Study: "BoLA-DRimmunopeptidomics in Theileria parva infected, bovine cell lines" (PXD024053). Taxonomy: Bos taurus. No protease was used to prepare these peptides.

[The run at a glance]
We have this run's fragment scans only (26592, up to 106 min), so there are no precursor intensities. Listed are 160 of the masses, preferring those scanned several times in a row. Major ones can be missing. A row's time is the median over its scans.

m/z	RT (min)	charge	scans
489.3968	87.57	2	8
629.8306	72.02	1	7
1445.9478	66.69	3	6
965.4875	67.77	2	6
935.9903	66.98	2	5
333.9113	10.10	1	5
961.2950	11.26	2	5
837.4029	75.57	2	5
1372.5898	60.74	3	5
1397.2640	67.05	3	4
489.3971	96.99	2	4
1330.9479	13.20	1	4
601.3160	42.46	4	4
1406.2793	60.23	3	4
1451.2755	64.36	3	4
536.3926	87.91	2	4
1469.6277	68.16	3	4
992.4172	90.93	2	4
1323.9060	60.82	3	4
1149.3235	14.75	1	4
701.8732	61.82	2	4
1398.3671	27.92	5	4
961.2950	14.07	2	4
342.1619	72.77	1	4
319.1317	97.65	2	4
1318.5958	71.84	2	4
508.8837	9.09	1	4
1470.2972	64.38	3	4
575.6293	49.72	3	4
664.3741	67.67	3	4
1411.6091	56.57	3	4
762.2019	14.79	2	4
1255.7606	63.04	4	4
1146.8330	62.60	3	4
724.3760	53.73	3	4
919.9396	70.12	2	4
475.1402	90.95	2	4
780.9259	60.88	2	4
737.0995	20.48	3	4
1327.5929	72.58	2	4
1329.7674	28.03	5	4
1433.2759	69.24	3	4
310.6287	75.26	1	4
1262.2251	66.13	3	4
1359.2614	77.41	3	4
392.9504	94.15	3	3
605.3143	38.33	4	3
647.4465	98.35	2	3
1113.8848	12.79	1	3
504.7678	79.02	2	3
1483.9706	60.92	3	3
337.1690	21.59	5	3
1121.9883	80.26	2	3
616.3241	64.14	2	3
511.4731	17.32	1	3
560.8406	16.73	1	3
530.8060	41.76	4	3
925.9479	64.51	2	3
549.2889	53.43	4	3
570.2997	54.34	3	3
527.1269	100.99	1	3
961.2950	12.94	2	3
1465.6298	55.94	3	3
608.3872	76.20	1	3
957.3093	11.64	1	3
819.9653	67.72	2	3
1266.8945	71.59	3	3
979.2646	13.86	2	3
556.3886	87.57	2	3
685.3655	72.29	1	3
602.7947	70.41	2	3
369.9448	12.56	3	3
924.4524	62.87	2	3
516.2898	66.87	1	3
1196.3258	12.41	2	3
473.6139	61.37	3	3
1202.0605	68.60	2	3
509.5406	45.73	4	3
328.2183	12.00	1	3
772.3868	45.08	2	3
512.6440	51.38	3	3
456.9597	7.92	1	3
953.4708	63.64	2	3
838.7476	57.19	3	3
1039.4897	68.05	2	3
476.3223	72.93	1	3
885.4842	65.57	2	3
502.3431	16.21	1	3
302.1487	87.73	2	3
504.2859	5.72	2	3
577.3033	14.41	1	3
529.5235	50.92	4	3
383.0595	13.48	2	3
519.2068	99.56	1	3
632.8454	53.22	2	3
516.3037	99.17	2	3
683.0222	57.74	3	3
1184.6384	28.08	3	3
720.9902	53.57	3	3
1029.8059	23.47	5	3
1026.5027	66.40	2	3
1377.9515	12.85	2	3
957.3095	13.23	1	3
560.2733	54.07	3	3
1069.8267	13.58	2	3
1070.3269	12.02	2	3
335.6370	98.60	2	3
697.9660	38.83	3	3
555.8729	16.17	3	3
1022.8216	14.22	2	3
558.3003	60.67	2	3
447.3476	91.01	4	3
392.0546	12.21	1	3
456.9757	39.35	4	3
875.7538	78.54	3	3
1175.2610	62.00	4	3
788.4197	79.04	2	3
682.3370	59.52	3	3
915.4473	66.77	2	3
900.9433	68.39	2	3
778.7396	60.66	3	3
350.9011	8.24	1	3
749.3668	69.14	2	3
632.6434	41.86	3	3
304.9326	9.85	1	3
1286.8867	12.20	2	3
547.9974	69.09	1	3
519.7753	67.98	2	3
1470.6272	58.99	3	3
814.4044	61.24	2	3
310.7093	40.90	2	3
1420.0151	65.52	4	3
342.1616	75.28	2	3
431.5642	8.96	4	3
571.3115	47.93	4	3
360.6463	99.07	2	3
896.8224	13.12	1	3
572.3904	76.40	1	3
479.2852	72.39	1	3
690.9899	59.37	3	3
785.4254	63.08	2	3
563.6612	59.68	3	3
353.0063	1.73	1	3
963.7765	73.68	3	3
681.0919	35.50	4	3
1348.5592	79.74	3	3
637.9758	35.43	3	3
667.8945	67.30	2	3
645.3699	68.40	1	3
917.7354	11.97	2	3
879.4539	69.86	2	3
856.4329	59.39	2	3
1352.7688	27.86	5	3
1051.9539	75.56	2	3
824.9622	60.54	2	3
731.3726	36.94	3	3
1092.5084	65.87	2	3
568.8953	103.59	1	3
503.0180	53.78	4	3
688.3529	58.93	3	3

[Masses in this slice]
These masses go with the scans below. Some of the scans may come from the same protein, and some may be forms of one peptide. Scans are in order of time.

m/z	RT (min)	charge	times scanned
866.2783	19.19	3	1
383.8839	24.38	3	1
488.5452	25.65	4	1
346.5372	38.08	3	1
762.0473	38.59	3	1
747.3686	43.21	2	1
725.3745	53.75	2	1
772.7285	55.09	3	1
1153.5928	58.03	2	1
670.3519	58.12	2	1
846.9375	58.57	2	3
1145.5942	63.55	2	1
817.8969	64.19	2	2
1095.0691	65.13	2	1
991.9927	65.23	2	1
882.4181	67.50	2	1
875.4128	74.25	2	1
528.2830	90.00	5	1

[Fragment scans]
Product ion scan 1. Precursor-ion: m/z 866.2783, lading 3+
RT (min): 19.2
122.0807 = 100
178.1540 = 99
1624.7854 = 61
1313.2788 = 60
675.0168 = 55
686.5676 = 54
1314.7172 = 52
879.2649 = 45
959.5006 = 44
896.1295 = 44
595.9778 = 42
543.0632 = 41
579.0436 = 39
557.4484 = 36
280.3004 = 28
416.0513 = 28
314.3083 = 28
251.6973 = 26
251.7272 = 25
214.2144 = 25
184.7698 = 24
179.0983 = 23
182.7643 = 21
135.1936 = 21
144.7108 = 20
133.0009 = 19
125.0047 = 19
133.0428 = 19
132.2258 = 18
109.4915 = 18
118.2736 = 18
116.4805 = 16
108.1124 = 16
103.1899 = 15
Candidate: unassigned

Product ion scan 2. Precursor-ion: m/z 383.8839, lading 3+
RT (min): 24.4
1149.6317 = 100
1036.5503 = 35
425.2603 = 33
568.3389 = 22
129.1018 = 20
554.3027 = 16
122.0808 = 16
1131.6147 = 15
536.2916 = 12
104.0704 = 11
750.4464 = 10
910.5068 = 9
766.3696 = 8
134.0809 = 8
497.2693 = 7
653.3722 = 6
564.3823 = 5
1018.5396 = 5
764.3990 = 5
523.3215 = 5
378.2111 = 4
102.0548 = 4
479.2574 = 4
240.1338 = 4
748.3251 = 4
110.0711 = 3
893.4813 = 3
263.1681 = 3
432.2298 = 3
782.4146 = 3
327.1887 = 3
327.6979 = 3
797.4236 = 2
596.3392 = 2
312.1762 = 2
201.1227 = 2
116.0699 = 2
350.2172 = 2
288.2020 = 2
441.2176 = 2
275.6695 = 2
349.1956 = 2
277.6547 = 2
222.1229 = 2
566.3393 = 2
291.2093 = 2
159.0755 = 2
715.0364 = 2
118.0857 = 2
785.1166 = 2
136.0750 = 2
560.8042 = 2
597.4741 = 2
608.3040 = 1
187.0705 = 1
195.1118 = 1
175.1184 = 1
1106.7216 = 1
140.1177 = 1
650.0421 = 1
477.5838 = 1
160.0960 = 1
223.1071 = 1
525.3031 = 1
Candidate: (pyro)-QKKEVEHRL
P(correct): 99%
Fragment annotation: 102.0548: immonium E | 110.0711: immonium H | 222.1229: b(2)-18 | 223.1071: b(2)-17 | 240.1338: b(2) | 277.6547: y(4)^2 | 288.2020: y(2) | 327.1887: y(5)^2 | 350.2172: b(3)-18 | 378.2111: p-17^3 | 425.2603: y(3) | 479.2574: b(4)-18 | 497.2693: b(4) | 536.2916: y(4)-18 | 554.3027: y(4) | 596.3392: b(5) | 653.3722: y(5) | 764.3990: y(6)-18 | 782.4146: y(6) | 893.4813: y(7)-17 | 910.5068: y(7) | 1018.5396: b(8) | 1149.6317: p

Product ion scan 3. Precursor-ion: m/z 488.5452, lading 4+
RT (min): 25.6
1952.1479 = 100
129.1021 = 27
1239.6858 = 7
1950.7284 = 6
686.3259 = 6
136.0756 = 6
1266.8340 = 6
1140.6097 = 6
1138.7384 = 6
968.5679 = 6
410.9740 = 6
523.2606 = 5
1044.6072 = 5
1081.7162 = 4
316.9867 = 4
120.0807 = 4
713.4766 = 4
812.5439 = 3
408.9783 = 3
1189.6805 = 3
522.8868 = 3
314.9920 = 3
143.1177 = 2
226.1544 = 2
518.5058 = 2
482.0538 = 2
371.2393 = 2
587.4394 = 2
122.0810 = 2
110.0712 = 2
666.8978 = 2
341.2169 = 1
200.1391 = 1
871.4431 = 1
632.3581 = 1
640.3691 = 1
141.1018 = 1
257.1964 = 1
Candidate: no reliable match

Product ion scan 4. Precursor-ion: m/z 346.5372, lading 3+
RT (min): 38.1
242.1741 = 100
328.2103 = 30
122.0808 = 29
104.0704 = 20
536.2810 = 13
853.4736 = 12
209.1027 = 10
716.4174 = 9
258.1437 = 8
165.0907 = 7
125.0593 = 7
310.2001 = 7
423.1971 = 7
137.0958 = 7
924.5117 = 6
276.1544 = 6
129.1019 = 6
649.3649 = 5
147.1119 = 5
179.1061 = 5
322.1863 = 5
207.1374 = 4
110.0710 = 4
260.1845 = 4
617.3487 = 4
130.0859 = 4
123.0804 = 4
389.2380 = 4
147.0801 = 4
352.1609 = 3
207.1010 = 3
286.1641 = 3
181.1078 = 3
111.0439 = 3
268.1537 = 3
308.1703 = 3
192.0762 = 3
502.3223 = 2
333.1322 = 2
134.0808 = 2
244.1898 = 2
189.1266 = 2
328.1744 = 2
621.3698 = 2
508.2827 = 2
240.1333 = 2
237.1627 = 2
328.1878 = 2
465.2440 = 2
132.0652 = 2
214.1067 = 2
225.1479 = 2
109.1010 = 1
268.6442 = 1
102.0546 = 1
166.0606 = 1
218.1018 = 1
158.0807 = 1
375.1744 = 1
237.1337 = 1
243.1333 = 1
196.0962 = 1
Candidate: LAHVDLIEK
P(correct): 99%
Fragment annotation: 102.0546: immonium E | 110.0710: immonium H | 129.1019: y(1)-18 | 130.0859: y(1)-17 | 147.1119: y(1) | 258.1437: y(2)-18 | 268.6442: b(5)^2 | 276.1544: y(2) | 308.1703: internal AHV | 322.1863: b(3) | 328.1878: internal VDL | 352.1609: internal HVD | 389.2380: y(3) | 423.1971: internal AHVD | 465.2440: internal HVDL | 502.3223: y(4) | 508.2827: a(5) | 536.2810: b(5) | 617.3487: y(5) | 621.3698: a(6) | 649.3649: b(6) | 716.4174: y(6) | 853.4736: y(7) | 924.5117: y(8)

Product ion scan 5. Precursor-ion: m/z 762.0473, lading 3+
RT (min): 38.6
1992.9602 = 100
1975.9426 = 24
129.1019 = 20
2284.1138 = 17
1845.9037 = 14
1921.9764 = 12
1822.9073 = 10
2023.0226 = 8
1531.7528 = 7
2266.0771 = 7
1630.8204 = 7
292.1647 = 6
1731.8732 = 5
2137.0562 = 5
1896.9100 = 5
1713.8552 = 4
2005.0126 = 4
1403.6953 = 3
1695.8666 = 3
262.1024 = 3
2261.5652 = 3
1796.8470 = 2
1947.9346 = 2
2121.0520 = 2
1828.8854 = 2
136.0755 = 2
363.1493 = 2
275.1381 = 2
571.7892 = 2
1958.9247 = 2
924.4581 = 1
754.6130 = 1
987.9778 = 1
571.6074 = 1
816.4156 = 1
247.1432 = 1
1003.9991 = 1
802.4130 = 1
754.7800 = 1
Candidate: YKPVNHYEAWRHIQVTNE
P(correct): 90%
Fragment annotation: 136.0755: immonium Y | 262.1024: y(2) | 275.1381: b(2)-17 | 292.1647: b(2) | 363.1493: y(3) | 987.9778: y(16)-18^2 | 1796.8470: y(14) | 1822.9073: b(14) | 1921.9764: b(15) | 1975.9426: y(16)-17 | 1992.9602: y(16) | 2005.0126: b(16)-18 | 2023.0226: b(16) | 2121.0520: y(17) | 2137.0562: b(17) | 2284.1138: p

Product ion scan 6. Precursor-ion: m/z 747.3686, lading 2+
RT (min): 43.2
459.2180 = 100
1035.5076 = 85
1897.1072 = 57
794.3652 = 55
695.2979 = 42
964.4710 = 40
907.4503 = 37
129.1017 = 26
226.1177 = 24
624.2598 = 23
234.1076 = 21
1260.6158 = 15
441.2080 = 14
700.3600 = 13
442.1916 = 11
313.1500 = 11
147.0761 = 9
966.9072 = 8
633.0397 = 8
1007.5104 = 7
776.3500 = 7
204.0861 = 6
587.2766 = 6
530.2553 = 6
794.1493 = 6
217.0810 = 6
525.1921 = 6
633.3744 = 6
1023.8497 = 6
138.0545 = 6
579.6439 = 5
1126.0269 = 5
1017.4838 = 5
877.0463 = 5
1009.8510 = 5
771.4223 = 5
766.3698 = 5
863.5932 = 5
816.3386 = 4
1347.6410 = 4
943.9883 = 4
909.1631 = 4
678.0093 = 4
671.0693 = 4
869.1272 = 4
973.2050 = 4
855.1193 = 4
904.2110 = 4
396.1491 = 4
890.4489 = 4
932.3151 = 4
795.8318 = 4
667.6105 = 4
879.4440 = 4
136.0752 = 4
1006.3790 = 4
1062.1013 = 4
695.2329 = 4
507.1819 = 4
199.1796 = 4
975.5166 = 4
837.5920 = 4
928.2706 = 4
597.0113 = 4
Candidate: EEHEVAVLGAPQSQ
P(correct): 99%
Fragment annotation: 147.0761: y(1) | 217.0810: y(2)-17 | 226.1177: internal PQ | 234.1076: y(2) | 313.1500: internal PQS | 396.1491: b(3) | 441.2080: y(4)-18 | 442.1916: y(4)-17 | 459.2180: y(4) | 507.1819: b(4)-18 | 525.1921: b(4) | 530.2553: y(5) | 587.2766: y(6) | 624.2598: b(5) | 695.2979: b(6) | 700.3600: y(7) | 766.3698: a(7) | 776.3500: b(7)-18 | 794.3652: b(7) | 907.4503: b(8) | 964.4710: b(9) | 1007.5104: a(10) | 1035.5076: b(10) | 1260.6158: b(12) | 1347.6410: b(13)

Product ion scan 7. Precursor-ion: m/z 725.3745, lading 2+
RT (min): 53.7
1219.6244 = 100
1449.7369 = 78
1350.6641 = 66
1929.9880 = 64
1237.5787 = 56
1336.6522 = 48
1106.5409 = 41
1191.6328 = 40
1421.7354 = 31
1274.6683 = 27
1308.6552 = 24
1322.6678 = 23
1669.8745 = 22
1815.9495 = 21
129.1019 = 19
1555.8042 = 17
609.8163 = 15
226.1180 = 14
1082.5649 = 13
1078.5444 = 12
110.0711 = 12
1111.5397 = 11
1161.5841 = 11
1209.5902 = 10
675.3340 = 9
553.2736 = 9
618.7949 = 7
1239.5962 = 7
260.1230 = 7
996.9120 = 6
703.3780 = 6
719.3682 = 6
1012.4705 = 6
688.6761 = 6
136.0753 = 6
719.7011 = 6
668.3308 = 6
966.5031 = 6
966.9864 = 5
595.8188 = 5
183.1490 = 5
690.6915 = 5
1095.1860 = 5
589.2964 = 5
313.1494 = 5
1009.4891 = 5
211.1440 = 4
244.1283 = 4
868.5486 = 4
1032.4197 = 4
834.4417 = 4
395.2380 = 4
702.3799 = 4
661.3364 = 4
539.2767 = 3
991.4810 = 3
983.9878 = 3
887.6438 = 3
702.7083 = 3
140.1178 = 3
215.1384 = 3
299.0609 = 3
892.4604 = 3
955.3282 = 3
Candidate: no reliable match

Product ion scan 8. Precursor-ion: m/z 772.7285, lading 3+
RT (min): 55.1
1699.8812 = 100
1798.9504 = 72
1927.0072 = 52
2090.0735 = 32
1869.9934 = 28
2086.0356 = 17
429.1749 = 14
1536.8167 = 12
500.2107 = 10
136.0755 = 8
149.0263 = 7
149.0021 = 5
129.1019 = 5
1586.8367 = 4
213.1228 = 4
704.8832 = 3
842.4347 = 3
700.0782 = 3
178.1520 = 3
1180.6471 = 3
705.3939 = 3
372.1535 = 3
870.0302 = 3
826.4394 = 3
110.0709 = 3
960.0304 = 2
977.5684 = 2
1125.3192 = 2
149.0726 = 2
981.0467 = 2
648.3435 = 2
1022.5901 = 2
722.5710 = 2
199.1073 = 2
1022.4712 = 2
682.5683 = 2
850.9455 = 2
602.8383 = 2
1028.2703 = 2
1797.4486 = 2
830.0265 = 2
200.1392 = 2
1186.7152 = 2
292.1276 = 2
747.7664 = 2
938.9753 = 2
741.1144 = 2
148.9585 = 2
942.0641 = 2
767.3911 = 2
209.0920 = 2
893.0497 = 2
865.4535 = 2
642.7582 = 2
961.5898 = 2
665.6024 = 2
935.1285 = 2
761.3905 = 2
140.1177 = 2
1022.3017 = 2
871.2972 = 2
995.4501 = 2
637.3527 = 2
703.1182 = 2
Candidate: EPYGAVYQINVLRDRSQNPP
P(correct): 90%
Fragment annotation: 136.0755: immonium Y | 199.1073: a(2) | 209.0920: b(2)-18 | 213.1228: y(2) | 292.1276: internal YQ | 372.1535: b(3)-18 | 429.1749: b(4)-18 | 500.2107: b(5)-18 | 648.3435: y(11)^2 | 704.8832: y(12)^2 | 1536.8167: y(13) | 1699.8812: y(14) | 1798.9504: y(15) | 1869.9934: y(16) | 1927.0072: y(17) | 2086.0356: b(18)-18 | 2090.0735: y(18)

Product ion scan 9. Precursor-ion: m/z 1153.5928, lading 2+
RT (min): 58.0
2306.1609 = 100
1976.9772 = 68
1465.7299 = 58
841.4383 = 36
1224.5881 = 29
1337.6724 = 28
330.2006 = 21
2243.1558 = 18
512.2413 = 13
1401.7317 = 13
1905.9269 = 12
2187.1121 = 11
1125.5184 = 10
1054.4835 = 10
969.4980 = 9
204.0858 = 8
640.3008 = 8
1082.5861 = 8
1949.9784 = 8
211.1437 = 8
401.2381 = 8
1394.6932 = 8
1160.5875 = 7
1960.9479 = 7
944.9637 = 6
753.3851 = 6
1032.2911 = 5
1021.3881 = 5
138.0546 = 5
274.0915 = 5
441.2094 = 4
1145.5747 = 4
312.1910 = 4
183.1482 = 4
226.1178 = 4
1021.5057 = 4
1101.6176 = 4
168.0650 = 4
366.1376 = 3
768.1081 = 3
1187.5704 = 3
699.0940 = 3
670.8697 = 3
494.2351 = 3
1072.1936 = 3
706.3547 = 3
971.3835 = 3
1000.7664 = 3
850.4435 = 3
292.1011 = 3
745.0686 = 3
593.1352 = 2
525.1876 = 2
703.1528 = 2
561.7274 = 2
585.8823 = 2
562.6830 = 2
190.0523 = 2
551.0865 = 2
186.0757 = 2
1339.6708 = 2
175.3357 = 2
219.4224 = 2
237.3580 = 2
Candidate: (ac)-M(ox)IKEEHEVAVLGAPQSQAPLT
P(correct): 99%
Fragment annotation: 183.1482: internal PL-28 | 190.0523: b(1) | 211.1437: internal PL | 226.1178: internal PQ | 312.1910: y(3)-18 | 330.2006: y(3) | 401.2381: y(4) | 441.2094: internal PQSQ | 512.2413: internal PQSQA | 841.4383: y(8) | 944.9637: b(17)-17^2 | 969.4980: y(10) | 1054.4835: b(8) | 1082.5861: y(11) | 1125.5184: b(9) | 1160.5875: b(10)-64 | 1224.5881: b(10) | 1337.6724: b(11) | 1394.6932: b(12) | 1401.7317: b(13)-64 | 1465.7299: b(13) | 1905.9269: b(17) | 1976.9772: b(18) | 2187.1121: b(20) | 2306.1609: p

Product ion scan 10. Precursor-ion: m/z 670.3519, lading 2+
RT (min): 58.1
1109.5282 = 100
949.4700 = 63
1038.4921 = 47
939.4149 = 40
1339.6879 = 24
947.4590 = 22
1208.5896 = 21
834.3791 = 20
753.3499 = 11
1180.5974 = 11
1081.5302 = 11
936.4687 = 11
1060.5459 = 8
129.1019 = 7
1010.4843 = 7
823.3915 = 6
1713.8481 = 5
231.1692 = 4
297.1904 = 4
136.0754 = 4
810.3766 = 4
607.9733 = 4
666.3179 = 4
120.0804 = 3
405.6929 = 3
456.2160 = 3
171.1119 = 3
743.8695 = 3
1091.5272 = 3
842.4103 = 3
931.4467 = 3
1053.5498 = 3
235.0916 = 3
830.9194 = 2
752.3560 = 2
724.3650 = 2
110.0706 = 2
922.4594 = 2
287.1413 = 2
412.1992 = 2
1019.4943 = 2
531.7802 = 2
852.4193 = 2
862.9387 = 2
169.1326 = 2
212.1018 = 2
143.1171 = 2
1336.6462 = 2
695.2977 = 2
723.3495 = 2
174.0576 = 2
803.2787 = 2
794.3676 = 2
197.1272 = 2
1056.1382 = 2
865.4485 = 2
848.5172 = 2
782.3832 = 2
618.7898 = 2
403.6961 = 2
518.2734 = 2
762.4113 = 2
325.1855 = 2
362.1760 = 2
Candidate: (ac)-MIKEEHEVAVL
P(correct): 99%
Fragment annotation: 110.0706: immonium H | 143.1171: internal VA-28 | 171.1119: internal VA | 174.0576: b(1) | 231.1692: y(2) | 287.1413: b(2) | 325.1855: y(6)-18^2 | 405.6929: b(6)^2 | 518.2734: y(9)-18^2 | 782.3832: a(6) | 810.3766: b(6) | 939.4149: b(7) | 1038.4921: b(8) | 1053.5498: y(9) | 1081.5302: a(9) | 1091.5272: b(9)-18 | 1109.5282: b(9) | 1180.5974: a(10) | 1208.5896: b(10) | 1339.6879: p
Probably mixed in: YPKADMQILPVSGEFSRA (3+), giving 666.3179: y(6) | 753.3499: y(7) | 834.3791: b(7) | 852.4193: y(8) | 947.4590: b(8) | 949.4700: y(9) | 1060.5459: b(9)

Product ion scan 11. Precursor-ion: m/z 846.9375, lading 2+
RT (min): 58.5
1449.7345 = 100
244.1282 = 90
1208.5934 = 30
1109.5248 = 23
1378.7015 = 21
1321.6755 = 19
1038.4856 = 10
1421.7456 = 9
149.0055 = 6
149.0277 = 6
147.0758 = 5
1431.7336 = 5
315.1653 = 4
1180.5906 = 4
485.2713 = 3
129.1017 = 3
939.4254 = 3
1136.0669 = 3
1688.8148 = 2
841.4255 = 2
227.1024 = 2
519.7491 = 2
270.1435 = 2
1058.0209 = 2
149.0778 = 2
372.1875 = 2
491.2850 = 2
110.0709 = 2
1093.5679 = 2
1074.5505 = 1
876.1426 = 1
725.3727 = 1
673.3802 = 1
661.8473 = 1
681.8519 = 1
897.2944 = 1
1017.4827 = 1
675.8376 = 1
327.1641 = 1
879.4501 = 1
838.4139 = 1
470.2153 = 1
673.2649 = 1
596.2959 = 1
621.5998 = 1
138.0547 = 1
Compared with scan 10, the neutral mass is about 353.17 Da heavier. Shared peaks include scan 10's b(7), b(8), b(9) and b(10).
Candidate: (ac)-MIKEEHEVAVLGAPQ
P(correct): 98%
Fragment annotation: 110.0709: immonium H | 147.0758: y(1) | 227.1024: y(2)-17 | 244.1282: y(2) | 315.1653: y(3) | 372.1875: y(4) | 470.2153: b(7)^2 | 485.2713: y(5) | 519.7491: b(8)^2 | 725.3727: b(13)^2 | 838.4139: p-17^2 | 939.4254: b(7) | 1038.4856: b(8) | 1109.5248: b(9) | 1208.5934: b(10) | 1321.6755: b(11) | 1378.7015: b(12) | 1421.7456: a(13) | 1431.7336: b(13)-18 | 1449.7345: b(13)

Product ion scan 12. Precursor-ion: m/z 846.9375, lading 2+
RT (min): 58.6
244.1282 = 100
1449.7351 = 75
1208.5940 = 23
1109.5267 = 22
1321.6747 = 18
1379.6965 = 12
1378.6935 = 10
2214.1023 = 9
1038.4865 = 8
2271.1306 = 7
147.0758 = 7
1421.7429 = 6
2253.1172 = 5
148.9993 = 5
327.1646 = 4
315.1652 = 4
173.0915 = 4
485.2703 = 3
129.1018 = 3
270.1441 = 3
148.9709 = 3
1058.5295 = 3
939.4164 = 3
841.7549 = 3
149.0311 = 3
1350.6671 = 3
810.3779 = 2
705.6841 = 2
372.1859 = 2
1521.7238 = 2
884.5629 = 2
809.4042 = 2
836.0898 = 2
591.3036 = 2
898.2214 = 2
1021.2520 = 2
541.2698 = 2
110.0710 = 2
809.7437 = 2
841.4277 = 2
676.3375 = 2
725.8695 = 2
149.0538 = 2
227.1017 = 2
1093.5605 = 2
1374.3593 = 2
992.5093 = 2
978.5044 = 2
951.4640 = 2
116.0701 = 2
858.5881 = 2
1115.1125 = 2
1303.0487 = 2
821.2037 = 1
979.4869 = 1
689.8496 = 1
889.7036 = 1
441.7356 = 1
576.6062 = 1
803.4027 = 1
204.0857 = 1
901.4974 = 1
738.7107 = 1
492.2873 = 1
The same precursor as scan 11 and at about the same time. Recurring here: that scan's b(11), b(12), b(13), y(1), y(2), y(3), y(4) and y(5).
Candidate: (ac)-MIKEEHEVAVLGAPQ
P(correct): 98%
Fragment annotation: 110.0710: immonium H | 147.0758: y(1) | 227.1017: y(2)-17 | 244.1282: y(2) | 315.1652: y(3) | 372.1859: y(4) | 485.2703: y(5) | 689.8496: b(12)^2 | 810.3779: b(6) | 939.4164: b(7) | 1038.4865: b(8) | 1109.5267: b(9) | 1208.5940: b(10) | 1321.6747: b(11) | 1378.6935: b(12) | 1379.6965: b(12) M+1 | 1421.7429: a(13) | 1449.7351: b(13)

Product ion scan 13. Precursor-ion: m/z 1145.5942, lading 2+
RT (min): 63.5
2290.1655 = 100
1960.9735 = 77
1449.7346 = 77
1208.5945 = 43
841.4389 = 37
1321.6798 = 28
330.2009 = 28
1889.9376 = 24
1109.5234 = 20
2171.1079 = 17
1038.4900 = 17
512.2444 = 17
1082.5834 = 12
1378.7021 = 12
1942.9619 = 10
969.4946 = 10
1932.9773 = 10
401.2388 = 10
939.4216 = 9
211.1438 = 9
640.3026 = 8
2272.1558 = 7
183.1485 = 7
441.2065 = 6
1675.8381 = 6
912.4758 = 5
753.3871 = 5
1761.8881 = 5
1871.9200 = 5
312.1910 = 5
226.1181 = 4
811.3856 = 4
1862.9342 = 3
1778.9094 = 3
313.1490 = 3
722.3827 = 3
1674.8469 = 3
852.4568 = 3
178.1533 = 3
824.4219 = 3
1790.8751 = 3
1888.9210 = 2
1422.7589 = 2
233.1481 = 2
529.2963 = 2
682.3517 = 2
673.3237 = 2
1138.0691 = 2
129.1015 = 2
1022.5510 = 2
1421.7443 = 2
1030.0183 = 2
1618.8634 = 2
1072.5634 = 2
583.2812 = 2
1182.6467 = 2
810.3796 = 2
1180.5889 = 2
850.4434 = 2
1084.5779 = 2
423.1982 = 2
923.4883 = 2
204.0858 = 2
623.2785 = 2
Against scan 9, the neutral mass is about 16.00 Da lighter. Shared peaks include scan 9's y(3), y(4), y(8), y(10) and y(11). Moved by the same mass: that scan's b(8) to 1038.4900, b(9) to 1109.5234, b(10) to 1208.5945, b(11) to 1321.6798, b(12) to 1378.7021.
Candidate: (ac)-MIKEEHEVAVLGAPQSQAPLT
P(correct): 98%
Fragment annotation: 183.1485: internal PL-28 | 211.1438: internal PL | 226.1181: internal PQ | 233.1481: y(2) | 312.1910: y(3)-18 | 313.1490: internal PQS | 330.2009: y(3) | 401.2388: y(4) | 441.2065: internal PQSQ | 512.2444: internal PQSQA | 529.2963: y(5) | 673.3237: b(5) | 810.3796: b(6) | 841.4389: y(8) | 912.4758: y(9) | 939.4216: b(7) | 969.4946: y(10) | 1038.4900: b(8) | 1082.5834: y(11) | 1109.5234: b(9) | 1208.5945: b(10) | 1321.6798: b(11) | 1378.7021: b(12) | 1421.7443: a(13) | 1422.7589: a(13) M+1 | 1449.7346: b(13) | 1674.8469: b(15) | 1761.8881: b(16) | 1871.9200: b(17)-18 | 1889.9376: b(17) | 1932.9773: a(18) | 1942.9619: b(18)-18 | 1960.9735: b(18) | 2171.1079: b(20) | 2290.1655: p

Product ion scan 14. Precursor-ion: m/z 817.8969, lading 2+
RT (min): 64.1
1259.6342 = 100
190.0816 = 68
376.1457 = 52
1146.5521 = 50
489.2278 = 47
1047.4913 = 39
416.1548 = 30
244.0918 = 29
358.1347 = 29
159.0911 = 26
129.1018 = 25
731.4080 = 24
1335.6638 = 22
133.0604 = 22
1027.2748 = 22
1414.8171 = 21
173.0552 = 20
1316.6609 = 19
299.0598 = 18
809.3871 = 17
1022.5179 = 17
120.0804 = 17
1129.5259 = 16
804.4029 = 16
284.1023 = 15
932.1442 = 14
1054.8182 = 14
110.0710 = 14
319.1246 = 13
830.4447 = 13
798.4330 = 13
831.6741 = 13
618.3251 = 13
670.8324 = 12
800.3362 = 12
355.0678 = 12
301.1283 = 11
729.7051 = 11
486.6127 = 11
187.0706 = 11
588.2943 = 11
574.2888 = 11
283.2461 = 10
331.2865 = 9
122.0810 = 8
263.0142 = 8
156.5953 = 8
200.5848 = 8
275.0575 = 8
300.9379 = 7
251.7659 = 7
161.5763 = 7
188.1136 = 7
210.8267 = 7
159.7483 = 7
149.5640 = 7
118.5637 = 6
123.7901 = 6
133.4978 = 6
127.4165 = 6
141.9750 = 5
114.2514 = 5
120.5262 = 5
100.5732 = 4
Candidate: WNDIKFQDVIGEGN
P(correct): 99%
Fragment annotation: 120.0804: immonium F | 133.0604: y(1) | 159.0911: immonium W | 173.0552: y(2)-17 | 187.0706: internal GE | 190.0816: y(2) | 244.0918: internal QD | 284.1023: b(2)-17 | 301.1283: b(2) | 319.1246: y(3) | 358.1347: y(4)-18 | 376.1457: y(4) | 416.1548: b(3) | 489.2278: y(5) | 588.2943: y(6) | 804.4029: b(6) | 809.3871: p-17^2 | 1047.4913: b(8) | 1129.5259: b(9)-17 | 1146.5521: b(9) | 1259.6342: b(10) | 1316.6609: b(11)

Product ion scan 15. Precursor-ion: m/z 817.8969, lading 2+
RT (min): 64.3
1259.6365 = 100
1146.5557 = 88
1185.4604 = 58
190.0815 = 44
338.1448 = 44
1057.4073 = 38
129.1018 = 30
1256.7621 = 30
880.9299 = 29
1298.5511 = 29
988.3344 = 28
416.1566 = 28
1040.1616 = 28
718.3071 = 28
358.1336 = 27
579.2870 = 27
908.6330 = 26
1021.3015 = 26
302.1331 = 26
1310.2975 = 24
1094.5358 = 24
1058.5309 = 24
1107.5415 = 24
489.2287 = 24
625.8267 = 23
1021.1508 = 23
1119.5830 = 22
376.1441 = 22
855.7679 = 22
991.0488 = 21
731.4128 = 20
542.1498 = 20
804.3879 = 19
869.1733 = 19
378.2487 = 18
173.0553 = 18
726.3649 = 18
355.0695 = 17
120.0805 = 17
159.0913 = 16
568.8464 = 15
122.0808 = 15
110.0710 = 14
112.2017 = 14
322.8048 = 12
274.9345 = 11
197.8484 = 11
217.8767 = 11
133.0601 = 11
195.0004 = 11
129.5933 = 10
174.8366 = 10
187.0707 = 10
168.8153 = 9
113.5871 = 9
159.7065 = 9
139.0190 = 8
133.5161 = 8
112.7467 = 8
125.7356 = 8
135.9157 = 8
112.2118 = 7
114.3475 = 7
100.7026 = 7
Same precursor as scan 14 and at about the same time. Shared peaks include that scan's b(3), b(9), b(10), y(1), y(2), y(4) and y(5).
Candidate: WNDIKFQDVIGEGN
P(correct): 90%
Fragment annotation: 120.0805: immonium F | 133.0601: y(1) | 159.0913: immonium W | 173.0553: y(2)-17 | 190.0815: y(2) | 358.1336: y(4)-18 | 376.1441: y(4) | 416.1566: b(3) | 489.2287: y(5) | 1146.5557: b(9) | 1259.6365: b(10)

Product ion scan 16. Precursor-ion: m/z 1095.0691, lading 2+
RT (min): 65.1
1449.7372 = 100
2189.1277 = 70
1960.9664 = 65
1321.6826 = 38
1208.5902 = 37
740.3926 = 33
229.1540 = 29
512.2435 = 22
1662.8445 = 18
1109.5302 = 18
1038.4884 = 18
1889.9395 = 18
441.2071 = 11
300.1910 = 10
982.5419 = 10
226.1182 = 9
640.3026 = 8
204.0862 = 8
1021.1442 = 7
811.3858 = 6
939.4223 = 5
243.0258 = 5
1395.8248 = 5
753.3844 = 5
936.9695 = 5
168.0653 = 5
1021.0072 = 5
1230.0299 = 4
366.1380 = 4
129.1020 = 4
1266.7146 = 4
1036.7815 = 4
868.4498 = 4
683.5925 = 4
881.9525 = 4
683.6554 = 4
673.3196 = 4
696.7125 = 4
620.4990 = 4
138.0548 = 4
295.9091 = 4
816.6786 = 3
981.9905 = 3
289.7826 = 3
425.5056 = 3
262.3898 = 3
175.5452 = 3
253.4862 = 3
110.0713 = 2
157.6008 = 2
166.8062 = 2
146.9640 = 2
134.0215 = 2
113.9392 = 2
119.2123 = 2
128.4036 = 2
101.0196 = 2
Against scan 13, the neutral mass is about 101.05 Da lighter. Recurring here: that scan's b(7), b(8), b(9), b(10), b(11), b(13), b(17) and b(18). Shifted by that mass: that scan's y(3) to 229.1540 (y(2) here), y(4) to 300.1910 (y(3) here), y(8) to 740.3926 (y(7) here), y(10) to 868.4498 (y(9) here).
Candidate: (ac)-MIKEEHEVAVLGAPQSQAPL
P(correct): 90%
Fragment annotation: 110.0713: immonium H | 226.1182: internal PQ | 229.1540: y(2) | 300.1910: y(3) | 441.2071: internal PQSQ | 512.2435: internal PQSQA | 673.3196: b(5) | 740.3926: y(7) | 868.4498: y(9) | 939.4223: b(7) | 1021.0072: b(19)-17^2 | 1038.4884: b(8) | 1109.5302: b(9) | 1208.5902: b(10) | 1321.6826: b(11) | 1449.7372: b(13) | 1889.9395: b(17) | 1960.9664: b(18) | 2189.1277: p

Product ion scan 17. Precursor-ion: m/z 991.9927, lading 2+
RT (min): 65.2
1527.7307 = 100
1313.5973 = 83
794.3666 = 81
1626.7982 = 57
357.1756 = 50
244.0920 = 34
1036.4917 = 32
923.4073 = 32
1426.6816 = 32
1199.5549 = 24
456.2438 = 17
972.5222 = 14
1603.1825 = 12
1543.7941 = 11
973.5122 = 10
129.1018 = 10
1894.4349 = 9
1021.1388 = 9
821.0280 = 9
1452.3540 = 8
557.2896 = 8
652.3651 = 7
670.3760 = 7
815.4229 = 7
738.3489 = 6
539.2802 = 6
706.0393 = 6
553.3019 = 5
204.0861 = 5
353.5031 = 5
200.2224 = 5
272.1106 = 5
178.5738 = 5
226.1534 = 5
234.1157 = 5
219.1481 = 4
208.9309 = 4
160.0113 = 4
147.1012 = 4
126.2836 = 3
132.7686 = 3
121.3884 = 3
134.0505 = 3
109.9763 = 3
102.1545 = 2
Candidate: NEIVTLNYLEPRTEYE
P(correct): 99%
Fragment annotation: 244.0920: b(2) | 357.1756: b(3) | 456.2438: b(4) | 539.2802: b(5)-18 | 557.2896: b(5) | 652.3651: b(6)-18 | 670.3760: b(6) | 794.3666: y(6) | 923.4073: y(7) | 1036.4917: y(8) | 1199.5549: y(9) | 1313.5973: y(10) | 1426.6816: y(11) | 1527.7307: y(12) | 1543.7941: b(13) | 1626.7982: y(13)

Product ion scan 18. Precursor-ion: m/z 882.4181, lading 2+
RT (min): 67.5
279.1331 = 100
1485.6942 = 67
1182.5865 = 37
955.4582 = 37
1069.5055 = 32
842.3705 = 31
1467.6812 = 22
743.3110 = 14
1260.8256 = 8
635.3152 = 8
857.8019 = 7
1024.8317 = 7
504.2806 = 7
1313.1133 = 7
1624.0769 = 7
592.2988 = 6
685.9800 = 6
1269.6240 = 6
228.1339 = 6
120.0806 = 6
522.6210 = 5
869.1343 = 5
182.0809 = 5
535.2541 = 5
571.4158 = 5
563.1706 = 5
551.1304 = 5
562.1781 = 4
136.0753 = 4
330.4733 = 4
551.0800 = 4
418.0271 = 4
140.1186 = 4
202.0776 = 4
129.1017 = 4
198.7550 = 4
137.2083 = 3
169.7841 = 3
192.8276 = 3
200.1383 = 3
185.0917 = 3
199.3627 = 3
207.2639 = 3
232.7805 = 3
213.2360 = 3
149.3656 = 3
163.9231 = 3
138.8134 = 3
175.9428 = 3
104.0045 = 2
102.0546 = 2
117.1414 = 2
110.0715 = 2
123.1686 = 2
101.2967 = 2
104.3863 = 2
Candidate: DTGHNFAVINISSEPY
P(correct): 99%
Fragment annotation: 102.0546: immonium E | 110.0715: immonium H | 120.0806: immonium F | 136.0753: immonium Y | 182.0809: y(1) | 200.1383: internal IN-28 | 228.1339: internal IN | 279.1331: y(2) | 535.2541: b(10)^2 | 635.3152: b(12)^2 | 743.3110: b(7) | 842.3705: b(8) | 955.4582: b(9) | 1069.5055: b(10) | 1182.5865: b(11) | 1269.6240: b(12) | 1467.6812: b(14)-18 | 1485.6942: b(14)

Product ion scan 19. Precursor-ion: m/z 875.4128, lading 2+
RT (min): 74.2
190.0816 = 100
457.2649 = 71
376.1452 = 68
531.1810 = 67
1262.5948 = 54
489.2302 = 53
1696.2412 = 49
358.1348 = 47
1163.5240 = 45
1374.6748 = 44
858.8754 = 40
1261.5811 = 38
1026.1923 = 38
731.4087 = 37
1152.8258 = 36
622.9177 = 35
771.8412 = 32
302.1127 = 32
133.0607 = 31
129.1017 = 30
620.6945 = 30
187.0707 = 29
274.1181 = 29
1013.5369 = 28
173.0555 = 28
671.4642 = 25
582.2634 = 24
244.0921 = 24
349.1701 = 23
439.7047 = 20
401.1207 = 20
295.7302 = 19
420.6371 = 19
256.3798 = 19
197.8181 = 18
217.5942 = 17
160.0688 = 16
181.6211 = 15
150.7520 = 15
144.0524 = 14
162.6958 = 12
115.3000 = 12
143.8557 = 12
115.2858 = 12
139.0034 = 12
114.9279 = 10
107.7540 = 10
Relative to scan 14, the neutral mass is about 115.03 Da heavier. Recurring here: scan 14's y(1), y(2), y(4) and y(5). Moved by the same mass: that scan's b(3) to 531.1810 (b(4) here), b(9) to 1261.5811 (b(10) here), b(10) to 1374.6748 (b(11) here).
Candidate: DWNDIKFQDVIGEGN
P(correct): 90%
Fragment annotation: 133.0607: y(1) | 173.0555: y(2)-17 | 190.0816: y(2) | 244.0921: internal GEG | 274.1181: a(2) | 302.1127: b(2) | 358.1348: y(4)-18 | 376.1452: y(4) | 489.2302: y(5) | 531.1810: b(4) | 1261.5811: b(10) | 1262.5948: b(10) M+1 | 1374.6748: b(11)

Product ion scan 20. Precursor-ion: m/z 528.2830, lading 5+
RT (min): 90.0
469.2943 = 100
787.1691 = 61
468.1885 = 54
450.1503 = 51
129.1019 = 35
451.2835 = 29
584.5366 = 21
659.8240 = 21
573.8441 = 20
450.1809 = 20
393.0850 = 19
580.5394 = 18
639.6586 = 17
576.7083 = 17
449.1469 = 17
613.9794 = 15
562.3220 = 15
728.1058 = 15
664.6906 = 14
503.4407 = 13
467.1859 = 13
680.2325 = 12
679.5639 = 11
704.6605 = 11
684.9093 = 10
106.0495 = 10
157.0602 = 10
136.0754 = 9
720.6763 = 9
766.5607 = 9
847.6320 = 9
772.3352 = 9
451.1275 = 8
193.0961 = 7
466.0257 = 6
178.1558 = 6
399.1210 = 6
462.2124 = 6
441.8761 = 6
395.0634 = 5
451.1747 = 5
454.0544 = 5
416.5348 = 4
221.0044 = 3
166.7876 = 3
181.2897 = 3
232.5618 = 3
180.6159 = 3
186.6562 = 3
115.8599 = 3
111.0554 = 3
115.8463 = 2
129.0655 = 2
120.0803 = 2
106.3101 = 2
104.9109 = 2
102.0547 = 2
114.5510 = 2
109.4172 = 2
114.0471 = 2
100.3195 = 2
Candidate: no reliable match

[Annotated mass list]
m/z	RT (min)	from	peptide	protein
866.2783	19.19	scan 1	unknown	-
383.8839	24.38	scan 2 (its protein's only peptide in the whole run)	(pyro)-QKKEVEHRL	Polypyrimidine tract-binding protein 3 (A0AAA9T1Y3) (rests on one peptide)
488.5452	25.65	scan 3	unknown	-
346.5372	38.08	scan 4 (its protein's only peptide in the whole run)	LAHVDLIEK	POLR2L (rests on one peptide)
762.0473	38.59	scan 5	YKPVNHYEAWRHIQVTNE	TEK
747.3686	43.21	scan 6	EEHEVAVLGAPQSQ	Interferon-induced transmembrane protein 1 (A0A3Q1MA43)
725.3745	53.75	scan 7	unknown	-
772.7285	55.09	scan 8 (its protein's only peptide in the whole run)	EPYGAVYQINVLRDRSQNPP	CUGBP Elav-like family member 2 (A0AAA9S5H7) (rests on one peptide)
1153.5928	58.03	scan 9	(ac)-M(ox)IKEEHEVAVLGAPQSQAPLT	Interferon-induced transmembrane protein 1 (A0A3Q1MA43)
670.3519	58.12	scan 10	(ac)-MIKEEHEVAVL	Interferon-induced transmembrane protein 1 (A0A3Q1MA43)
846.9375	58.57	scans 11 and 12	(ac)-MIKEEHEVAVLGAPQ	Interferon-induced transmembrane protein 1 (A0A3Q1MA43)
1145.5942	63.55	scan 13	(ac)-MIKEEHEVAVLGAPQSQAPLT	Interferon-induced transmembrane protein 1 (A0A3Q1MA43)
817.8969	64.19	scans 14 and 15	WNDIKFQDVIGEGN	TEK
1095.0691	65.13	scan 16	(ac)-MIKEEHEVAVLGAPQSQAPL	Interferon-induced transmembrane protein 1 (A0A3Q1MA43)
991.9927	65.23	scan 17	NEIVTLNYLEPRTEYE	TEK
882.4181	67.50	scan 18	DTGHNFAVINISSEPY	TEK
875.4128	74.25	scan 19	DWNDIKFQDVIGEGN	TEK
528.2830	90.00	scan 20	unknown	-

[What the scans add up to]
- Scans 5, 14, 15, 17, 18 and 19: 5 peptides of Angiopoietin-1 receptor (TEK, Q06807). These scans cover residues 455-470, 483-514 and 821-835 of its 1125 residues.
- Scans 6, 9, 10, 11, 12, 13 and 16: 5 peptides of Interferon-induced transmembrane protein 1 (A0A3Q1MA43). These scans cover residues 83-103 of its 206 residues.